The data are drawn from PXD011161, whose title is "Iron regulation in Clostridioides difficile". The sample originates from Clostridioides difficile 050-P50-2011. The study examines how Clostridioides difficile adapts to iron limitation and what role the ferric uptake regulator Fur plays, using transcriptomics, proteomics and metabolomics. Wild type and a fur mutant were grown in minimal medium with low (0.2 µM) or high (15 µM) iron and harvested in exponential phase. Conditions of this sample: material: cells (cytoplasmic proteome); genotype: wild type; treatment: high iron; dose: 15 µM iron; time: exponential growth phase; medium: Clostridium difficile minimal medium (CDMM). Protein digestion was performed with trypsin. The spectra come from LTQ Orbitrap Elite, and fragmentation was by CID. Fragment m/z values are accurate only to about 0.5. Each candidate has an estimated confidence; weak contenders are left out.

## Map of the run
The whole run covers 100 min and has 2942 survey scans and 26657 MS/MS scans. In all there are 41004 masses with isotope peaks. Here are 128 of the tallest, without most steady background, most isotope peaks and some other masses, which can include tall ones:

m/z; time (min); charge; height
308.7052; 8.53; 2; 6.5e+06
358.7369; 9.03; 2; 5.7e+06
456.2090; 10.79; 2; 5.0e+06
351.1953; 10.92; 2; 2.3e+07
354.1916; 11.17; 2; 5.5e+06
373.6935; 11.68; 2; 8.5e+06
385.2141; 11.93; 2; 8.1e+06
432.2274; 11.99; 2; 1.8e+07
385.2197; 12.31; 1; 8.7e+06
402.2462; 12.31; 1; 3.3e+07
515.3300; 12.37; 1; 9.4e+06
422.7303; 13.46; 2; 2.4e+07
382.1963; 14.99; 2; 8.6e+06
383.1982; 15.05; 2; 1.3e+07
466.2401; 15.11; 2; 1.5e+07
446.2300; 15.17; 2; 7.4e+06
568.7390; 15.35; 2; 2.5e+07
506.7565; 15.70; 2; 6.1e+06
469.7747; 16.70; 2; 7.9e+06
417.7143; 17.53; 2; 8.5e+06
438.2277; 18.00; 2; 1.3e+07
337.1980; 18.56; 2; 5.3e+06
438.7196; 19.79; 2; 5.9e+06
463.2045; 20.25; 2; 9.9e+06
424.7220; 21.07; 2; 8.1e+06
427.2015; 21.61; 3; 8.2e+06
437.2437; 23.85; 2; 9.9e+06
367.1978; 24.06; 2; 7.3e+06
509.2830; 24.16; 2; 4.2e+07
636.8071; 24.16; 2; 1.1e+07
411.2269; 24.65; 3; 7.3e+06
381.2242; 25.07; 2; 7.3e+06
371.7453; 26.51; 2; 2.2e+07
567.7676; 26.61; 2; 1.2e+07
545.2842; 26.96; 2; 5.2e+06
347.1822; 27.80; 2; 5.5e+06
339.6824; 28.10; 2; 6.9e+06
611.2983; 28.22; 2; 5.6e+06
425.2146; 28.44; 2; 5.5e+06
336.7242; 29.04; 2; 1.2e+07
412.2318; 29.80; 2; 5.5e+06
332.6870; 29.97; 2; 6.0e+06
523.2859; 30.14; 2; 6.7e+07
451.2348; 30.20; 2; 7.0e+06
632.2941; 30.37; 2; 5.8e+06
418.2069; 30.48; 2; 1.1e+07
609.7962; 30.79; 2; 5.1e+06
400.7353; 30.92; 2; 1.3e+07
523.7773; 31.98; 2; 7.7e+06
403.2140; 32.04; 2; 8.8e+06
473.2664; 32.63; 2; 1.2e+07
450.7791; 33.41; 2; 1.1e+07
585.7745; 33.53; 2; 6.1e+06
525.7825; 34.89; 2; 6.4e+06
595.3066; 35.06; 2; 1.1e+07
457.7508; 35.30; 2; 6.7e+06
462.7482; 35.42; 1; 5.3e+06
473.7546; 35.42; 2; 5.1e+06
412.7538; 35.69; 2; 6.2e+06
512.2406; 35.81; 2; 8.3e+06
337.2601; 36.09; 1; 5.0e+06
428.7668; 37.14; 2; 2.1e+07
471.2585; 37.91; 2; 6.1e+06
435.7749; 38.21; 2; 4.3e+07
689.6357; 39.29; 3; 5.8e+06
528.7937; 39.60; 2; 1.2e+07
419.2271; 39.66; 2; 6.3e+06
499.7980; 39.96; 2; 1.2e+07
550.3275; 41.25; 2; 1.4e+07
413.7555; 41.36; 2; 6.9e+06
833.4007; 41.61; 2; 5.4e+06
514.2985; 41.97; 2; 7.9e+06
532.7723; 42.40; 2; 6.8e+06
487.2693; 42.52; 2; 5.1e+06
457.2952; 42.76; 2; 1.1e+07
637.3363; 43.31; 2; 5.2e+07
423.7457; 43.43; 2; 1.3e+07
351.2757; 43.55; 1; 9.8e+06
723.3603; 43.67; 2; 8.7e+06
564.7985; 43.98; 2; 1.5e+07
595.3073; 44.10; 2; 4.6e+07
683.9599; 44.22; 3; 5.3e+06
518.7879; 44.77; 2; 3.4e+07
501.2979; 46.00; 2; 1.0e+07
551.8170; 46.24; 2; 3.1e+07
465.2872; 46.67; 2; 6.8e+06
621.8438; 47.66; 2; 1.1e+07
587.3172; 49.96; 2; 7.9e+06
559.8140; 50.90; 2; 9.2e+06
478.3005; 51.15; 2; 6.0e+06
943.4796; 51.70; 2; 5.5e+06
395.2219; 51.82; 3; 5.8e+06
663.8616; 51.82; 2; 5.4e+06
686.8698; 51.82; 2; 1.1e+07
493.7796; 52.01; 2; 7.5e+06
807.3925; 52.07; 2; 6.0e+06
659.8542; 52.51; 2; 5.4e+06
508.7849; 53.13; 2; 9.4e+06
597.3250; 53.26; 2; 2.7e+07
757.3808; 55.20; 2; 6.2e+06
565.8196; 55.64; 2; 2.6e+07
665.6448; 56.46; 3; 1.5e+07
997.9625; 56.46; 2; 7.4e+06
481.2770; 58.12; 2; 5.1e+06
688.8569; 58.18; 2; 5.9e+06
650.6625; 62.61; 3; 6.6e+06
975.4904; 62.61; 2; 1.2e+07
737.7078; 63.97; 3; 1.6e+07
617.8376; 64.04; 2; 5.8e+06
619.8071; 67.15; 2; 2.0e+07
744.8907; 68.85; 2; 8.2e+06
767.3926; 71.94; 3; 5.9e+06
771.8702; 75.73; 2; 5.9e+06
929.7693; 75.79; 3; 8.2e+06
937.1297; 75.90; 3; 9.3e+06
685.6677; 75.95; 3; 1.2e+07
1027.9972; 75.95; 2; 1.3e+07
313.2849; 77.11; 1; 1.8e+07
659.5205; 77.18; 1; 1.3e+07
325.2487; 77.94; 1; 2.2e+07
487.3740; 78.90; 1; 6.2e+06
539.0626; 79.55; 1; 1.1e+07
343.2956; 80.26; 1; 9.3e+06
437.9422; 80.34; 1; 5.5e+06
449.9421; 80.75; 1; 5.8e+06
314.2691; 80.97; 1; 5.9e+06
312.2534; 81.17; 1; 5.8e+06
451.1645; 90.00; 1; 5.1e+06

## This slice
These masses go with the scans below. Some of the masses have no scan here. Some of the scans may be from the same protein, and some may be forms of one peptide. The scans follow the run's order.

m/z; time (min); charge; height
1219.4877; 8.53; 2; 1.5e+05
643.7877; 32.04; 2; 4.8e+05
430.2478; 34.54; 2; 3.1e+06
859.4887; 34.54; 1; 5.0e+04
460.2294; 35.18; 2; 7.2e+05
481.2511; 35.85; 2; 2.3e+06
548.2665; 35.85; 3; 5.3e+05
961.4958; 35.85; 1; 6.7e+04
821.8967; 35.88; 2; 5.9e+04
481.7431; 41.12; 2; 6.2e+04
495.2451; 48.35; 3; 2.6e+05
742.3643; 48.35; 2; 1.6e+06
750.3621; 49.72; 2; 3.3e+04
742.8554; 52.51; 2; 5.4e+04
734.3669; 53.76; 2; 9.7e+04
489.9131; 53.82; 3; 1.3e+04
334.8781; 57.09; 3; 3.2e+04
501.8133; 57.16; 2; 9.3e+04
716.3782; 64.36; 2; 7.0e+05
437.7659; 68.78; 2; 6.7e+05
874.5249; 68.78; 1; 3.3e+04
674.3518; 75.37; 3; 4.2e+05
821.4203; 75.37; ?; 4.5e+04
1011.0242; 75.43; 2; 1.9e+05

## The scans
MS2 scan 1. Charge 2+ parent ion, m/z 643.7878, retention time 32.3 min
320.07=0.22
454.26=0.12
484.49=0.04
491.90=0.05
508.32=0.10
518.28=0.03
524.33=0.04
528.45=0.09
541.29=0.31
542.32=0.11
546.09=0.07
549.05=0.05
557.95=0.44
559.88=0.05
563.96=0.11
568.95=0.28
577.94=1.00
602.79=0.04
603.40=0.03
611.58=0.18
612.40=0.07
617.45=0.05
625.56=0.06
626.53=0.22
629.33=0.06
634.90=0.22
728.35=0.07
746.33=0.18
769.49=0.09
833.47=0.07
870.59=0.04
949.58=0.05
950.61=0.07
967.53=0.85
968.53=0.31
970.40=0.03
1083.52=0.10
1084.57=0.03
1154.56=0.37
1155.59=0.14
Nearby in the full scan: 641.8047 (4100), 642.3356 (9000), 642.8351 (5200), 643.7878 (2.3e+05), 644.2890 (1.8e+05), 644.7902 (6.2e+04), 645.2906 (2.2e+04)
Best hit: GDM(ox)PTEVSHLAN 0.99
Explained peaks:
b11++ 577.94
y9 967.53
y10++ 557.95
b11 1154.56
y5 541.29
y9 iso1 968.53
b11-H2O++ 568.95
parent-H2O++ 634.90
b3 320.07
b7 746.33
b11 iso1 1155.59
y4 454.26
y5 iso1 542.32
b10 1083.52
y7 769.49
b7-H2O 728.35
y9-NH3 950.61
b8 833.47
b6-H2O 629.33
y9-H2O 949.58
y8 870.59
y5-NH3 524.33
y9++ 484.49
b10 iso1 1084.57
b5 518.28
b9 970.40

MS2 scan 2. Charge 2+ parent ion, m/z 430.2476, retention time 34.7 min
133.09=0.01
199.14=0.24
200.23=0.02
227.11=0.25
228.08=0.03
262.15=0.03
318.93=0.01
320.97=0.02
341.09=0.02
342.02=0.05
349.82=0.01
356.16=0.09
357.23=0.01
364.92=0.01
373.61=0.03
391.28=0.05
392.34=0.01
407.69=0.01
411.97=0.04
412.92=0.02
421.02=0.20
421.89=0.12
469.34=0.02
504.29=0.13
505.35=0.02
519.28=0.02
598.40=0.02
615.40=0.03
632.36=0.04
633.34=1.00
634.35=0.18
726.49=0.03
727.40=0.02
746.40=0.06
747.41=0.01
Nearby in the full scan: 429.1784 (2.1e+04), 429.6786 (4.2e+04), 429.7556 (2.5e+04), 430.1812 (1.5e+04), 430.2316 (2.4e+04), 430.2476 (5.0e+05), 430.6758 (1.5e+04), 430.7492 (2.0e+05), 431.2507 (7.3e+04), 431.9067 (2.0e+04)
Best hit: IIEIESR 0.99
Explained peaks:
y5 633.34
b2 227.11
a2 199.14
parent-H2O++ 421.02
y5 iso1 634.35
y4 504.29
b3 356.16
y6 746.40
y3 391.28
y5-H2O 615.40
y2 262.15
b5 598.40
y4 iso1 505.35
b4 469.34
y6 iso1 747.41
b3 iso1 357.23
y3 iso1 392.34

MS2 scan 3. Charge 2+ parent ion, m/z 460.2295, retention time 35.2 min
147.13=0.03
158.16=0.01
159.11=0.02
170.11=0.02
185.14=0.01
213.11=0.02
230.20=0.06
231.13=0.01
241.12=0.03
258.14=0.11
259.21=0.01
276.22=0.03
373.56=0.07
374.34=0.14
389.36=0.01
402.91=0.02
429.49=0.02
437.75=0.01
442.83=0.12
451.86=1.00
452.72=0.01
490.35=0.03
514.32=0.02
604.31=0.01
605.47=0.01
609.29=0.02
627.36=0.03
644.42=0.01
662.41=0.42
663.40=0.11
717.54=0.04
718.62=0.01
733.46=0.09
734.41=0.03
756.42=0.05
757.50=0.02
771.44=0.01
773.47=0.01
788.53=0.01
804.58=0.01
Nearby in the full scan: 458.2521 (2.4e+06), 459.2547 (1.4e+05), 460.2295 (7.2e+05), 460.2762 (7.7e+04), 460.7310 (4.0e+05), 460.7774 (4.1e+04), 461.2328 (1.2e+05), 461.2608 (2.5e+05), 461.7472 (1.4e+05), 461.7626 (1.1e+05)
Best hit: WAGDTLEK 0.99
Explained peaks:
y6 662.41
b2 258.14
y6 iso1 663.40
y7 733.46
a2 230.20
b7-NH3 756.42
b2-NH3 241.12
y7 iso1 734.41
y1 147.13
y4 490.35
b6-NH3 627.36
y2 276.22
b7-NH3 iso1 757.50

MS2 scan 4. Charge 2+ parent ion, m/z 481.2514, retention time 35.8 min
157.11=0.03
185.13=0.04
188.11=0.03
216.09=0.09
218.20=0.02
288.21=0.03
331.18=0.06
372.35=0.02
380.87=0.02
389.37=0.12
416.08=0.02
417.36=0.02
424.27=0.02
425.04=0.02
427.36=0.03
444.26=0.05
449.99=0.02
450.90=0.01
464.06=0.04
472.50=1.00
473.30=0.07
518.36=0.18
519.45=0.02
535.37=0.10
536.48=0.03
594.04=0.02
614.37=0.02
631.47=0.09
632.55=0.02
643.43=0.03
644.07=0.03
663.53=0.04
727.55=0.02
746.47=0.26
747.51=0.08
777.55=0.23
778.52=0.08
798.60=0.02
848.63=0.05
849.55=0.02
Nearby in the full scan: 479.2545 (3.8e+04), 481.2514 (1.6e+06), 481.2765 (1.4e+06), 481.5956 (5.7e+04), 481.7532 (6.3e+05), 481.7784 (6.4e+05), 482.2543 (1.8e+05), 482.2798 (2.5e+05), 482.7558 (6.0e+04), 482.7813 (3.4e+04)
Best hit: NTDITELR 0.99
Explained peaks:
parent-H2O++ 472.50
y6 746.47
y4 518.36
y5 631.47
b2 216.09
y6 iso1 747.51
b3 331.18
b4 444.26
b4-NH3 427.36
y2 288.21
a2 188.11
y1-H2O 157.11
y4 iso1 519.45
y7++ 424.27
y3 417.36
y5 iso1 632.55

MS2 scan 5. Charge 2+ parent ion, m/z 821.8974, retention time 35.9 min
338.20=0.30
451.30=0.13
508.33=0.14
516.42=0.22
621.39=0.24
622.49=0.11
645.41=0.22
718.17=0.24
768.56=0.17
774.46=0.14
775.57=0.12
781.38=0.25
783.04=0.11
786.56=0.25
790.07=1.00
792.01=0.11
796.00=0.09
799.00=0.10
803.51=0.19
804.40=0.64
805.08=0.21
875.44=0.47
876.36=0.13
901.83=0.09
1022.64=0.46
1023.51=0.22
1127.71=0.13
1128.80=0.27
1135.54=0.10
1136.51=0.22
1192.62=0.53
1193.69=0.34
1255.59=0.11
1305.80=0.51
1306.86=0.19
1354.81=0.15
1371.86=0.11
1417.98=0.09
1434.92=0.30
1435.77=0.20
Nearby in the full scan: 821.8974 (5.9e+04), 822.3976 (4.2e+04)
Best hit: AHELGLM(ox)TEEQVNR 0.99
Explained peaks:
y10 1192.62
y11 1305.80
y7 875.44
y8 1022.64
y10 iso1 1193.69
b3 338.20
y12 1434.92
y13++ 786.56
b6 621.39
y12++ 718.17
y4 516.42
y8 iso1 1023.51
y5 645.41
y12 iso1 1435.77
y11 iso1 1306.86
b7 768.56
b12 1354.81
b5 508.33
y6 774.46
b4 451.30
b10 1127.71
y7 iso1 876.36
b11 1255.59
b6 iso1 622.49
y9 1135.54

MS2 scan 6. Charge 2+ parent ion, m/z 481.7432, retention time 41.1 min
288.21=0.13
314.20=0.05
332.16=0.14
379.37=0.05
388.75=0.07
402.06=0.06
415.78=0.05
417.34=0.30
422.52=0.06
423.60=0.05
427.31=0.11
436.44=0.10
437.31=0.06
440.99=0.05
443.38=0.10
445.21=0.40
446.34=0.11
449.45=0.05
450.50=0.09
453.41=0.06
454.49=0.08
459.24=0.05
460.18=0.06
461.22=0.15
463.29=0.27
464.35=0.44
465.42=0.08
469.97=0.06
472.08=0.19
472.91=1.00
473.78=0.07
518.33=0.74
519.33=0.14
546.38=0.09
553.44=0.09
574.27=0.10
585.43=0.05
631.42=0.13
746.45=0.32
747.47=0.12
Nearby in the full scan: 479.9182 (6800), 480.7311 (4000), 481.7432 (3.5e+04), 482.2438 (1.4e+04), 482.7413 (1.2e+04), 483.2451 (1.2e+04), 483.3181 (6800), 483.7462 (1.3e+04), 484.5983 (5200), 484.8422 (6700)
Compared with scan 4, the neutral mass is about 0.98 Da heavier. The peaks in common include scan 4's y2, y3, y4, y5 and y6.
Best hit: N(deam)TDITELR 0.98
Explained peaks:
parent-H2O++ 472.91
y4 518.33
b4 445.21
y6 746.45
y3 417.34
y4 iso1 519.33
b3 332.16
y5 631.42
y2 288.21
y6 iso1 747.47
b4 iso1 446.34
b4-H2O 427.31
b5 546.38
b3-H2O 314.20

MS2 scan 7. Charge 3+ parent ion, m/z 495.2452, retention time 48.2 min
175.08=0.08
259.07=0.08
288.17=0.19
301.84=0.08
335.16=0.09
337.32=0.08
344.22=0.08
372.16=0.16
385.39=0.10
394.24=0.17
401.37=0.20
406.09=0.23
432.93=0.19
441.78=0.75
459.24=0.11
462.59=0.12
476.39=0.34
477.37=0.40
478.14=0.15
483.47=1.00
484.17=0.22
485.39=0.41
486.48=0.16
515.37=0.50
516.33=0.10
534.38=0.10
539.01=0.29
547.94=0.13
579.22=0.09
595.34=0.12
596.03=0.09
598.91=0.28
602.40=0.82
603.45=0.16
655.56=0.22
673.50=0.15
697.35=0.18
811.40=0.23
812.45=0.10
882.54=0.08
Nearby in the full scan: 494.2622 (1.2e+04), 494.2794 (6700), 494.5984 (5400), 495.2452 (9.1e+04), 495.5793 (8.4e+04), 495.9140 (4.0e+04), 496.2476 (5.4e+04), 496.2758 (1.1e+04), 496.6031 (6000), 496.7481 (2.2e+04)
Best hit: EM(ox)ISGYNASNIIR 0.99
Explained peaks:
y5 602.40
b8++ 441.78
y4 515.37
b9++ 485.39
b4 477.37
y10-H2O++ 539.01
b11++ 598.91
b7 811.40
b7++ 406.09
b12++ 655.56
y3 401.37
b8-H2O++ 432.93
y2 288.17
b6 697.35
y7++ 394.24
b3-H2O 372.16
y5 iso1 603.45
y6 673.50
y10++ 547.94
y11-H2O++ 595.34
b4-H2O 459.24
b5 534.38
y7-H2O++ 385.39
y4 iso1 516.33
b7 iso1 812.45
y6++ 337.32
b2-H2O 259.07
y5++ 301.84
y1 175.08
b8 882.54

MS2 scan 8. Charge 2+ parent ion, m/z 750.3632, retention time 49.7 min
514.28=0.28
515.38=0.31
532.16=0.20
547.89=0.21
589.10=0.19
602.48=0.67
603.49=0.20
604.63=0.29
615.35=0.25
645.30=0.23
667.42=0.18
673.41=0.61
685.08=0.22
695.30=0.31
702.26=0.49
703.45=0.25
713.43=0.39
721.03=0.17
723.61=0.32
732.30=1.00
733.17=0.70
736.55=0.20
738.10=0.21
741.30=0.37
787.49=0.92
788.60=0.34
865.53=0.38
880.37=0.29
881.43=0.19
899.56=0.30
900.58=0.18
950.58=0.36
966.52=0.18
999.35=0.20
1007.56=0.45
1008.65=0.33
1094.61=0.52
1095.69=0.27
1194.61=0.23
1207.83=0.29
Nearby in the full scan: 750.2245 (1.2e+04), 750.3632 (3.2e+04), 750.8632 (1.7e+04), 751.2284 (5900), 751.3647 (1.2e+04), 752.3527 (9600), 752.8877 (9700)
Relative to scan 7, the neutral mass is about 16.00 Da heavier. The peaks in common include that scan's y4, y5, y6 and y10++. Shifted by that mass: scan 7's b6 to 713.43.
Best hit: EM(diox)ISGYNASNIIR 0.85
Explained peaks:
y7 787.49
y5 602.48
y6 673.41
y10 1094.61
y9 1007.56
b6 713.43
parent-H2O++ 741.30
y8 950.58
y7 iso1 788.60
y9 iso1 1008.65
b6-H2O 695.30
y4 515.38
y11++ 604.63
y11 1207.83
b8-H2O 880.37
y10 iso1 1095.69
b11-H2O 1194.61
y10++ 547.89
b5-H2O 532.16
y5 iso1 603.49

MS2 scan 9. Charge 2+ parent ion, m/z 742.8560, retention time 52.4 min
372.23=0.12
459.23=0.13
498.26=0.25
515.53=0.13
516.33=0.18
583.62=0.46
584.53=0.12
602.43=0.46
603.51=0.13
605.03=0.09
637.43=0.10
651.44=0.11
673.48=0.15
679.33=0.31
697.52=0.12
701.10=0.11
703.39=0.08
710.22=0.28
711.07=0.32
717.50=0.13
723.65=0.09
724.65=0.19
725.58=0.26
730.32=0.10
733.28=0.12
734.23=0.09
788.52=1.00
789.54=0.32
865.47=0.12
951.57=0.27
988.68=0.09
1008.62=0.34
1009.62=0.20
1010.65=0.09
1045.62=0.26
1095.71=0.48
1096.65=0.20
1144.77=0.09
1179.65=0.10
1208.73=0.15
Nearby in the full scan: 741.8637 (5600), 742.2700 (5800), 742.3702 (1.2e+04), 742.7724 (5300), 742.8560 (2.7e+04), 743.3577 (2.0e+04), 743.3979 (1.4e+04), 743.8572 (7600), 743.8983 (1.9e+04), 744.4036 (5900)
Against scan 7, this peptide measures about 0.98 Da heavier. The peaks in common include that scan's b6, y4, y5 and y6.
Best hit: EM(ox)ISGYN(deam)ASNIIR 0.98
Explained peaks:
y7 788.52
y10 1095.71
y5 602.43
y9 1008.62
y7 iso1 789.54
b6-H2O 679.33
y8 951.57
y10 iso1 1096.65
y9 iso1 1009.62
b5-H2O 516.33
y6 673.48
y11 1208.73
b4-H2O 459.23
y5 iso1 603.51
y4 515.53
b6 697.52
b3-H2O 372.23
b8-H2O 865.47
b11-H2O 1179.65
y11++ 605.03

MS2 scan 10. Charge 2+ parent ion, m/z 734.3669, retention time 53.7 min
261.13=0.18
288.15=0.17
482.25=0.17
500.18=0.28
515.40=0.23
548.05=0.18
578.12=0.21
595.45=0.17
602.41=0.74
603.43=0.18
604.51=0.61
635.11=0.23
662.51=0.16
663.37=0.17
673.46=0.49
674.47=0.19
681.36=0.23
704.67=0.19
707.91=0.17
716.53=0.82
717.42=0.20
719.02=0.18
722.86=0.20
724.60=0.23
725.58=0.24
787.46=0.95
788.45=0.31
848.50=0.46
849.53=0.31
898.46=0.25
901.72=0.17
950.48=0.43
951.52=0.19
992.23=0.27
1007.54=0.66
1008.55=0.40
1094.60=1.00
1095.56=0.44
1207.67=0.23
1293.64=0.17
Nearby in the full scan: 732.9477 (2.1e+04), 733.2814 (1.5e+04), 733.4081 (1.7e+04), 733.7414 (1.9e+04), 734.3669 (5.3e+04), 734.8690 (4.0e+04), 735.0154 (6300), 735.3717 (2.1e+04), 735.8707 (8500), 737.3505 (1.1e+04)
Relative to scan 7, the neutral mass is about 15.99 Da lighter. Recurring here: that scan's y2, y4, y5, y6 and y10++. Moved by the same mass: that scan's b6 to 681.36.
Best hit: EMISGYNASNIIR 0.99
Explained peaks:
y10 1094.60
y7 787.46
y5 602.41
y9 1007.54
y11++ 604.51
y6 673.46
b8-H2O 848.50
y10 iso1 1095.56
y8 950.48
y9 iso1 1008.55
y7 iso1 788.45
b8-H2O iso1 849.53
b5-H2O 500.18
parent-H2O++ 725.58
b6 681.36
y11 1207.67
y4 515.40
y8 iso1 951.52
y6 iso1 674.47
y5 iso1 603.43
b2 261.13
y10++ 548.05
b6-H2O 663.37
y11-H2O++ 595.45
b12 1293.64
y2 288.15

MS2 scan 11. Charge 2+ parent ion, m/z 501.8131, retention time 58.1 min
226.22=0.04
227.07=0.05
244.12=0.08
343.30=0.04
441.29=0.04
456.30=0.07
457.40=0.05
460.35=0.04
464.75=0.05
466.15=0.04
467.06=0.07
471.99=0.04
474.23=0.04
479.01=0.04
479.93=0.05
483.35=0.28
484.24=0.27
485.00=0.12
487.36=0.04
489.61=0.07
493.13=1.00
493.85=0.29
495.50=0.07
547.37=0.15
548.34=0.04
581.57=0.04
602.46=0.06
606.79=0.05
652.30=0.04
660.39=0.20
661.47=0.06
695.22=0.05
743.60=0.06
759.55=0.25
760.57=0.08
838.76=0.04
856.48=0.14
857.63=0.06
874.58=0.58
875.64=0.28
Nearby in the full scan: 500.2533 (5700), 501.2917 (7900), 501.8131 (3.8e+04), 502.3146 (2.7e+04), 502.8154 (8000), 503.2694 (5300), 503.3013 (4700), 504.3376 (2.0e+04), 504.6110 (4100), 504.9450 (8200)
Best hit: KDVLSSLLK 0.99
Explained peaks:
parent-H2O++ 493.13
y8 874.58
y8 iso1 875.64
y7 759.55
y6 660.39
y5 547.37
b8 856.48
b2 244.12
y7 iso1 760.57
b4 456.30
y6 iso1 661.47
b8 iso1 857.63
b2-NH3 227.07
b2-H2O 226.22
y4 460.35
y5 iso1 548.34
b3 343.30

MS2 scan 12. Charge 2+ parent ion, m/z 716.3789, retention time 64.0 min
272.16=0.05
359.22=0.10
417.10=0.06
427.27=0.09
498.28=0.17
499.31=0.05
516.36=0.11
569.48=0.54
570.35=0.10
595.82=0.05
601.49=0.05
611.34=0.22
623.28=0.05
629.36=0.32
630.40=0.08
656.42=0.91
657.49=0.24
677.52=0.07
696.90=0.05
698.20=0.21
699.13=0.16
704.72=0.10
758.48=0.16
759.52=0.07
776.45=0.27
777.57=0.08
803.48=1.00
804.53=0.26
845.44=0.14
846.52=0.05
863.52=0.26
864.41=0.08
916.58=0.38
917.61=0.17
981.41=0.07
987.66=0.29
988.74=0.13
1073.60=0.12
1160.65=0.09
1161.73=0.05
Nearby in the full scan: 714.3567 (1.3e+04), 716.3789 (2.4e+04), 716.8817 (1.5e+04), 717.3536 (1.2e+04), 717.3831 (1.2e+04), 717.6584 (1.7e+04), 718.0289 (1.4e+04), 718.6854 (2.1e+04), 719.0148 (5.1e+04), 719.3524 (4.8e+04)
Best hit: ESEVALFSPISPR 0.99
Explained peaks:
y7 803.48
y6 656.42
y5 569.48
y8 916.58
b6 629.36
y9 987.66
b7 776.45
b8 863.52
y7 iso1 804.53
y6 iso1 657.49
b6-H2O 611.34
b5-H2O 498.28
y8 iso1 917.61
b7-H2O 758.48
b8-H2O 845.44
y9 iso1 988.74
b10 1073.60
b5 516.36
y3 359.22
y5 iso1 570.35
b11 1160.65
b4-H2O 427.27
b6 iso1 630.40
b8 iso1 864.41
b7 iso1 777.57
b7-H2O iso1 759.52
y2 272.16
b8-H2O iso1 846.52
b11 iso1 1161.73
a6 601.49

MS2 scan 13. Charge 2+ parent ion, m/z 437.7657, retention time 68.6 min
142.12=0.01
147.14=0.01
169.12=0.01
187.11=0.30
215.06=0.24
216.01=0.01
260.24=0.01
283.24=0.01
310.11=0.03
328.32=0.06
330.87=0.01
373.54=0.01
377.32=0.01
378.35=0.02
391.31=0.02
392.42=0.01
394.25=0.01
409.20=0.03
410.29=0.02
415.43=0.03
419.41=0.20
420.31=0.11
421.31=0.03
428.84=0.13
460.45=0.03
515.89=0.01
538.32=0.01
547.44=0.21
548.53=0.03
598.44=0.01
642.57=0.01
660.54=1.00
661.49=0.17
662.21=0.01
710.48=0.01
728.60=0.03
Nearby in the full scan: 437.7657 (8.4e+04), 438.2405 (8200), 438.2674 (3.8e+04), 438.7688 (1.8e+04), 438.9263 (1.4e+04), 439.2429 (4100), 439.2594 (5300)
Against scan 11, the neutral mass is about 128.09 Da lighter. The peaks in common include scan 11's y4, y5 and y6. Shifted by that mass: scan 11's b3 to 215.06 (b2 here), b4 to 328.32 (b3 here), b8 to 728.60 (b7 here).
Best hit: DVLSSLLK 0.99
Explained peaks:
y6 660.54
a2 187.11
b2 215.06
y5 547.44
y6 iso1 661.49
parent-H2O++ 428.84
b3 328.32
y4 460.45
b7 728.60
b4 415.43
y5 iso1 548.53

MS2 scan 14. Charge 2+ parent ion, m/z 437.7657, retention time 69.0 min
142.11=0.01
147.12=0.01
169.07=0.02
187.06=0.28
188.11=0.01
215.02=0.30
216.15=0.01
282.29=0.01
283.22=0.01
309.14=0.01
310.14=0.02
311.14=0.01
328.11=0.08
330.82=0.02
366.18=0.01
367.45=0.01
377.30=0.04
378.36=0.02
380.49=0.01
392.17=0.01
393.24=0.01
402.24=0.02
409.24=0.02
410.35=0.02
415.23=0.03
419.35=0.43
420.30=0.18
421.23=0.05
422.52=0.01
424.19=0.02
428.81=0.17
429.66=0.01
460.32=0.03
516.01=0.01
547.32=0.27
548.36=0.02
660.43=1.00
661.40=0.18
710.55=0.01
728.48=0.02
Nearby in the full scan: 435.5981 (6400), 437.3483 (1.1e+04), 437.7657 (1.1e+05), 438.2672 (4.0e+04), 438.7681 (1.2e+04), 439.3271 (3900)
The same precursor as scan 13 and at about the same time. Recurring here: that scan's b2, b3, b4, b7, y4, y5 and y6.
Best hit: DVLSSLLK 0.99
Explained peaks:
y6 660.43
b2 215.02
a2 187.06
y5 547.32
y6 iso1 661.40
parent-H2O++ 428.81
b3 328.11
y4 460.32
b4 415.23
y5 iso1 548.36
b7 728.48
y6++ 330.82

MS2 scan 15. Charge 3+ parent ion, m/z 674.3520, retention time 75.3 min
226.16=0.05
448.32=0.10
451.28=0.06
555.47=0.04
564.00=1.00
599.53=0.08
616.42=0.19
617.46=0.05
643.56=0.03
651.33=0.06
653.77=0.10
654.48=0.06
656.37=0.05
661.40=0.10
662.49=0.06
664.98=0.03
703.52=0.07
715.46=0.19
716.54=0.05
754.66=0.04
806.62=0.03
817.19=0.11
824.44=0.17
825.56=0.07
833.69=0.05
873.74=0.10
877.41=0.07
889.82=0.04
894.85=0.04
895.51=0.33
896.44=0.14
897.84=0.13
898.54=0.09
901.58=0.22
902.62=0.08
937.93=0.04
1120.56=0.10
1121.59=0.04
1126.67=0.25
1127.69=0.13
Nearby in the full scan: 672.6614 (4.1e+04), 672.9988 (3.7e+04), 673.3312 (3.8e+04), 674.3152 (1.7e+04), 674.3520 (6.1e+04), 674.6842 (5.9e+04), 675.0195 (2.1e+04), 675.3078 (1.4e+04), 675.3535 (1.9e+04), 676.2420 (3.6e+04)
Best hit: LIESAM(ox)YAPQWVNIIEK 0.99
Explained peaks:
y9++ 564.00
b8 895.51
y9 1126.67
y7 901.58
y5 616.42
y6 715.46
b7 824.44
b8 iso1 896.44
y15++ 897.84
y9 iso1 1127.69
b14++ 817.19
b10 1120.56
b15++ 873.74
b8++ 448.32
b6 661.40
b11++ 653.77
y10++ 599.53
y7 iso1 902.62
b7 iso1 825.56
b12++ 703.52
b8-H2O 877.41
y7++ 451.28
y6 iso1 716.54
y14++ 833.69
y5 iso1 617.46
b16++ 937.93
y12++ 754.66
b10 iso1 1121.59

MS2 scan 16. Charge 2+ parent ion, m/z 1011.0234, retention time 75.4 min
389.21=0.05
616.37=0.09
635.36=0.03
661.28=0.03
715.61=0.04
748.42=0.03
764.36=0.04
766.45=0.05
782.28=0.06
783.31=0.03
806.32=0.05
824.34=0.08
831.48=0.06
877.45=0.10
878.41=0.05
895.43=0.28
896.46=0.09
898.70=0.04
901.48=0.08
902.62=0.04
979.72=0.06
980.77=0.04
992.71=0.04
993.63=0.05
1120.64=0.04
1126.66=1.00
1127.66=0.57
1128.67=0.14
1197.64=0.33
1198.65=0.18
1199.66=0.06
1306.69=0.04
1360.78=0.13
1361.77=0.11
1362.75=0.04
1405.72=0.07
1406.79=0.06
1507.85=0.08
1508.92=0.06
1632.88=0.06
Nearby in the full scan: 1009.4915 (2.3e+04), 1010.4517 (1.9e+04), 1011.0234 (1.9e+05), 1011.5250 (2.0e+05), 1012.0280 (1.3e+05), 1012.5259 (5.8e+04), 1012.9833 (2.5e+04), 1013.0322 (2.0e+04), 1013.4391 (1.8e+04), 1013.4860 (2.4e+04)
The same neutral mass as scan 15, in a different charge state and at about the same time. Shared peaks include that scan's b6, b7, b8, b10, y5, y6, y7 and y9.
Best hit: LIESAM(ox)YAPQWVNIIEK 0.99
Explained peaks:
y9 1126.66
y9 iso1 1127.66
y10 1197.64
b8 895.43
y10 iso1 1198.65
y11 1360.78
y11 iso1 1361.77
b8-H2O 877.45
y5 616.37
b8 iso1 896.46
b7 824.34
y12 1507.85
y7 901.48
b12 1405.72
b14 1632.88
y12 iso1 1508.92
b12 iso1 1406.79
b8-H2O iso1 878.41
b7-H2O 806.32
y3 389.21
y6 715.61
b11 1306.69
b10 1120.64
y7 iso1 902.62
b6 661.28

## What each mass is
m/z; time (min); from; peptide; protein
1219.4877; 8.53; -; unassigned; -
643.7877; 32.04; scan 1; GDM(ox)PTEVSHLAN; DUF4132 domain-containing protein (Q18D80)
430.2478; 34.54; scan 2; IIEIESR; DUF4132 domain-containing protein (Q18D80)
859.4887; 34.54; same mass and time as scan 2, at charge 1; IIEIESR; DUF4132 domain-containing protein (Q18D80)
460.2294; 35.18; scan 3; WAGDTLEK; DUF4132 domain-containing protein (Q18D80)
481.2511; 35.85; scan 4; NTDITELR; DUF4132 domain-containing protein (Q18D80)
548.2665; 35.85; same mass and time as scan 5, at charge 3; AHELGLM(ox)TEEQVNR; DUF4132 domain-containing protein (Q18D80)
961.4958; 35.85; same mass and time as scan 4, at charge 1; NTDITELR; DUF4132 domain-containing protein (Q18D80)
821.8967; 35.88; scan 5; AHELGLM(ox)TEEQVNR; DUF4132 domain-containing protein (Q18D80)
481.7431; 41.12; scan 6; N(deam)TDITELR; DUF4132 domain-containing protein (Q18D80)
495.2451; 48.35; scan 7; EM(ox)ISGYNASNIIR; DUF4132 domain-containing protein (Q18D80)
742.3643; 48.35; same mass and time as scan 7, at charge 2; EM(ox)ISGYNASNIIR; DUF4132 domain-containing protein (Q18D80)
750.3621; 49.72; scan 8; EM(diox)ISGYNASNIIR; DUF4132 domain-containing protein (Q18D80)
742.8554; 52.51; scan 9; EM(ox)ISGYN(deam)ASNIIR; DUF4132 domain-containing protein (Q18D80)
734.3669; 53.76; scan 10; EMISGYNASNIIR; DUF4132 domain-containing protein (Q18D80)
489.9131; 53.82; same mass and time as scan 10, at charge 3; EMISGYNASNIIR; DUF4132 domain-containing protein (Q18D80)
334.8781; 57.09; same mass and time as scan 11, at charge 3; KDVLSSLLK; DUF4132 domain-containing protein (Q18D80)
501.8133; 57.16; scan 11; KDVLSSLLK; DUF4132 domain-containing protein (Q18D80)
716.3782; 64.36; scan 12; ESEVALFSPISPR; DUF4132 domain-containing protein (Q18D80)
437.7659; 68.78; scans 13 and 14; DVLSSLLK; DUF4132 domain-containing protein (Q18D80)
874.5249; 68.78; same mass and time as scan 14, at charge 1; DVLSSLLK; DUF4132 domain-containing protein (Q18D80)
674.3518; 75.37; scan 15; LIESAM(ox)YAPQWVNIIEK; DUF4132 domain-containing protein (Q18D80)
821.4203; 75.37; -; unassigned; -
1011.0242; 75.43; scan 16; LIESAM(ox)YAPQWVNIIEK; DUF4132 domain-containing protein (Q18D80)

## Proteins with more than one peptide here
- Scans 1, 2, 3, 4, 5, 6, 7, 8, 9, 10, 11, 12, 13, 14, 15 and 16: 10 peptides of DUF4132 domain-containing protein (CD630_03400, Q18D80). These scans cover residues 936-962, 969-976, 991-997, 999-1010, 1046-1054, 1073-1097 and 1124-1136 of its 1685 residues.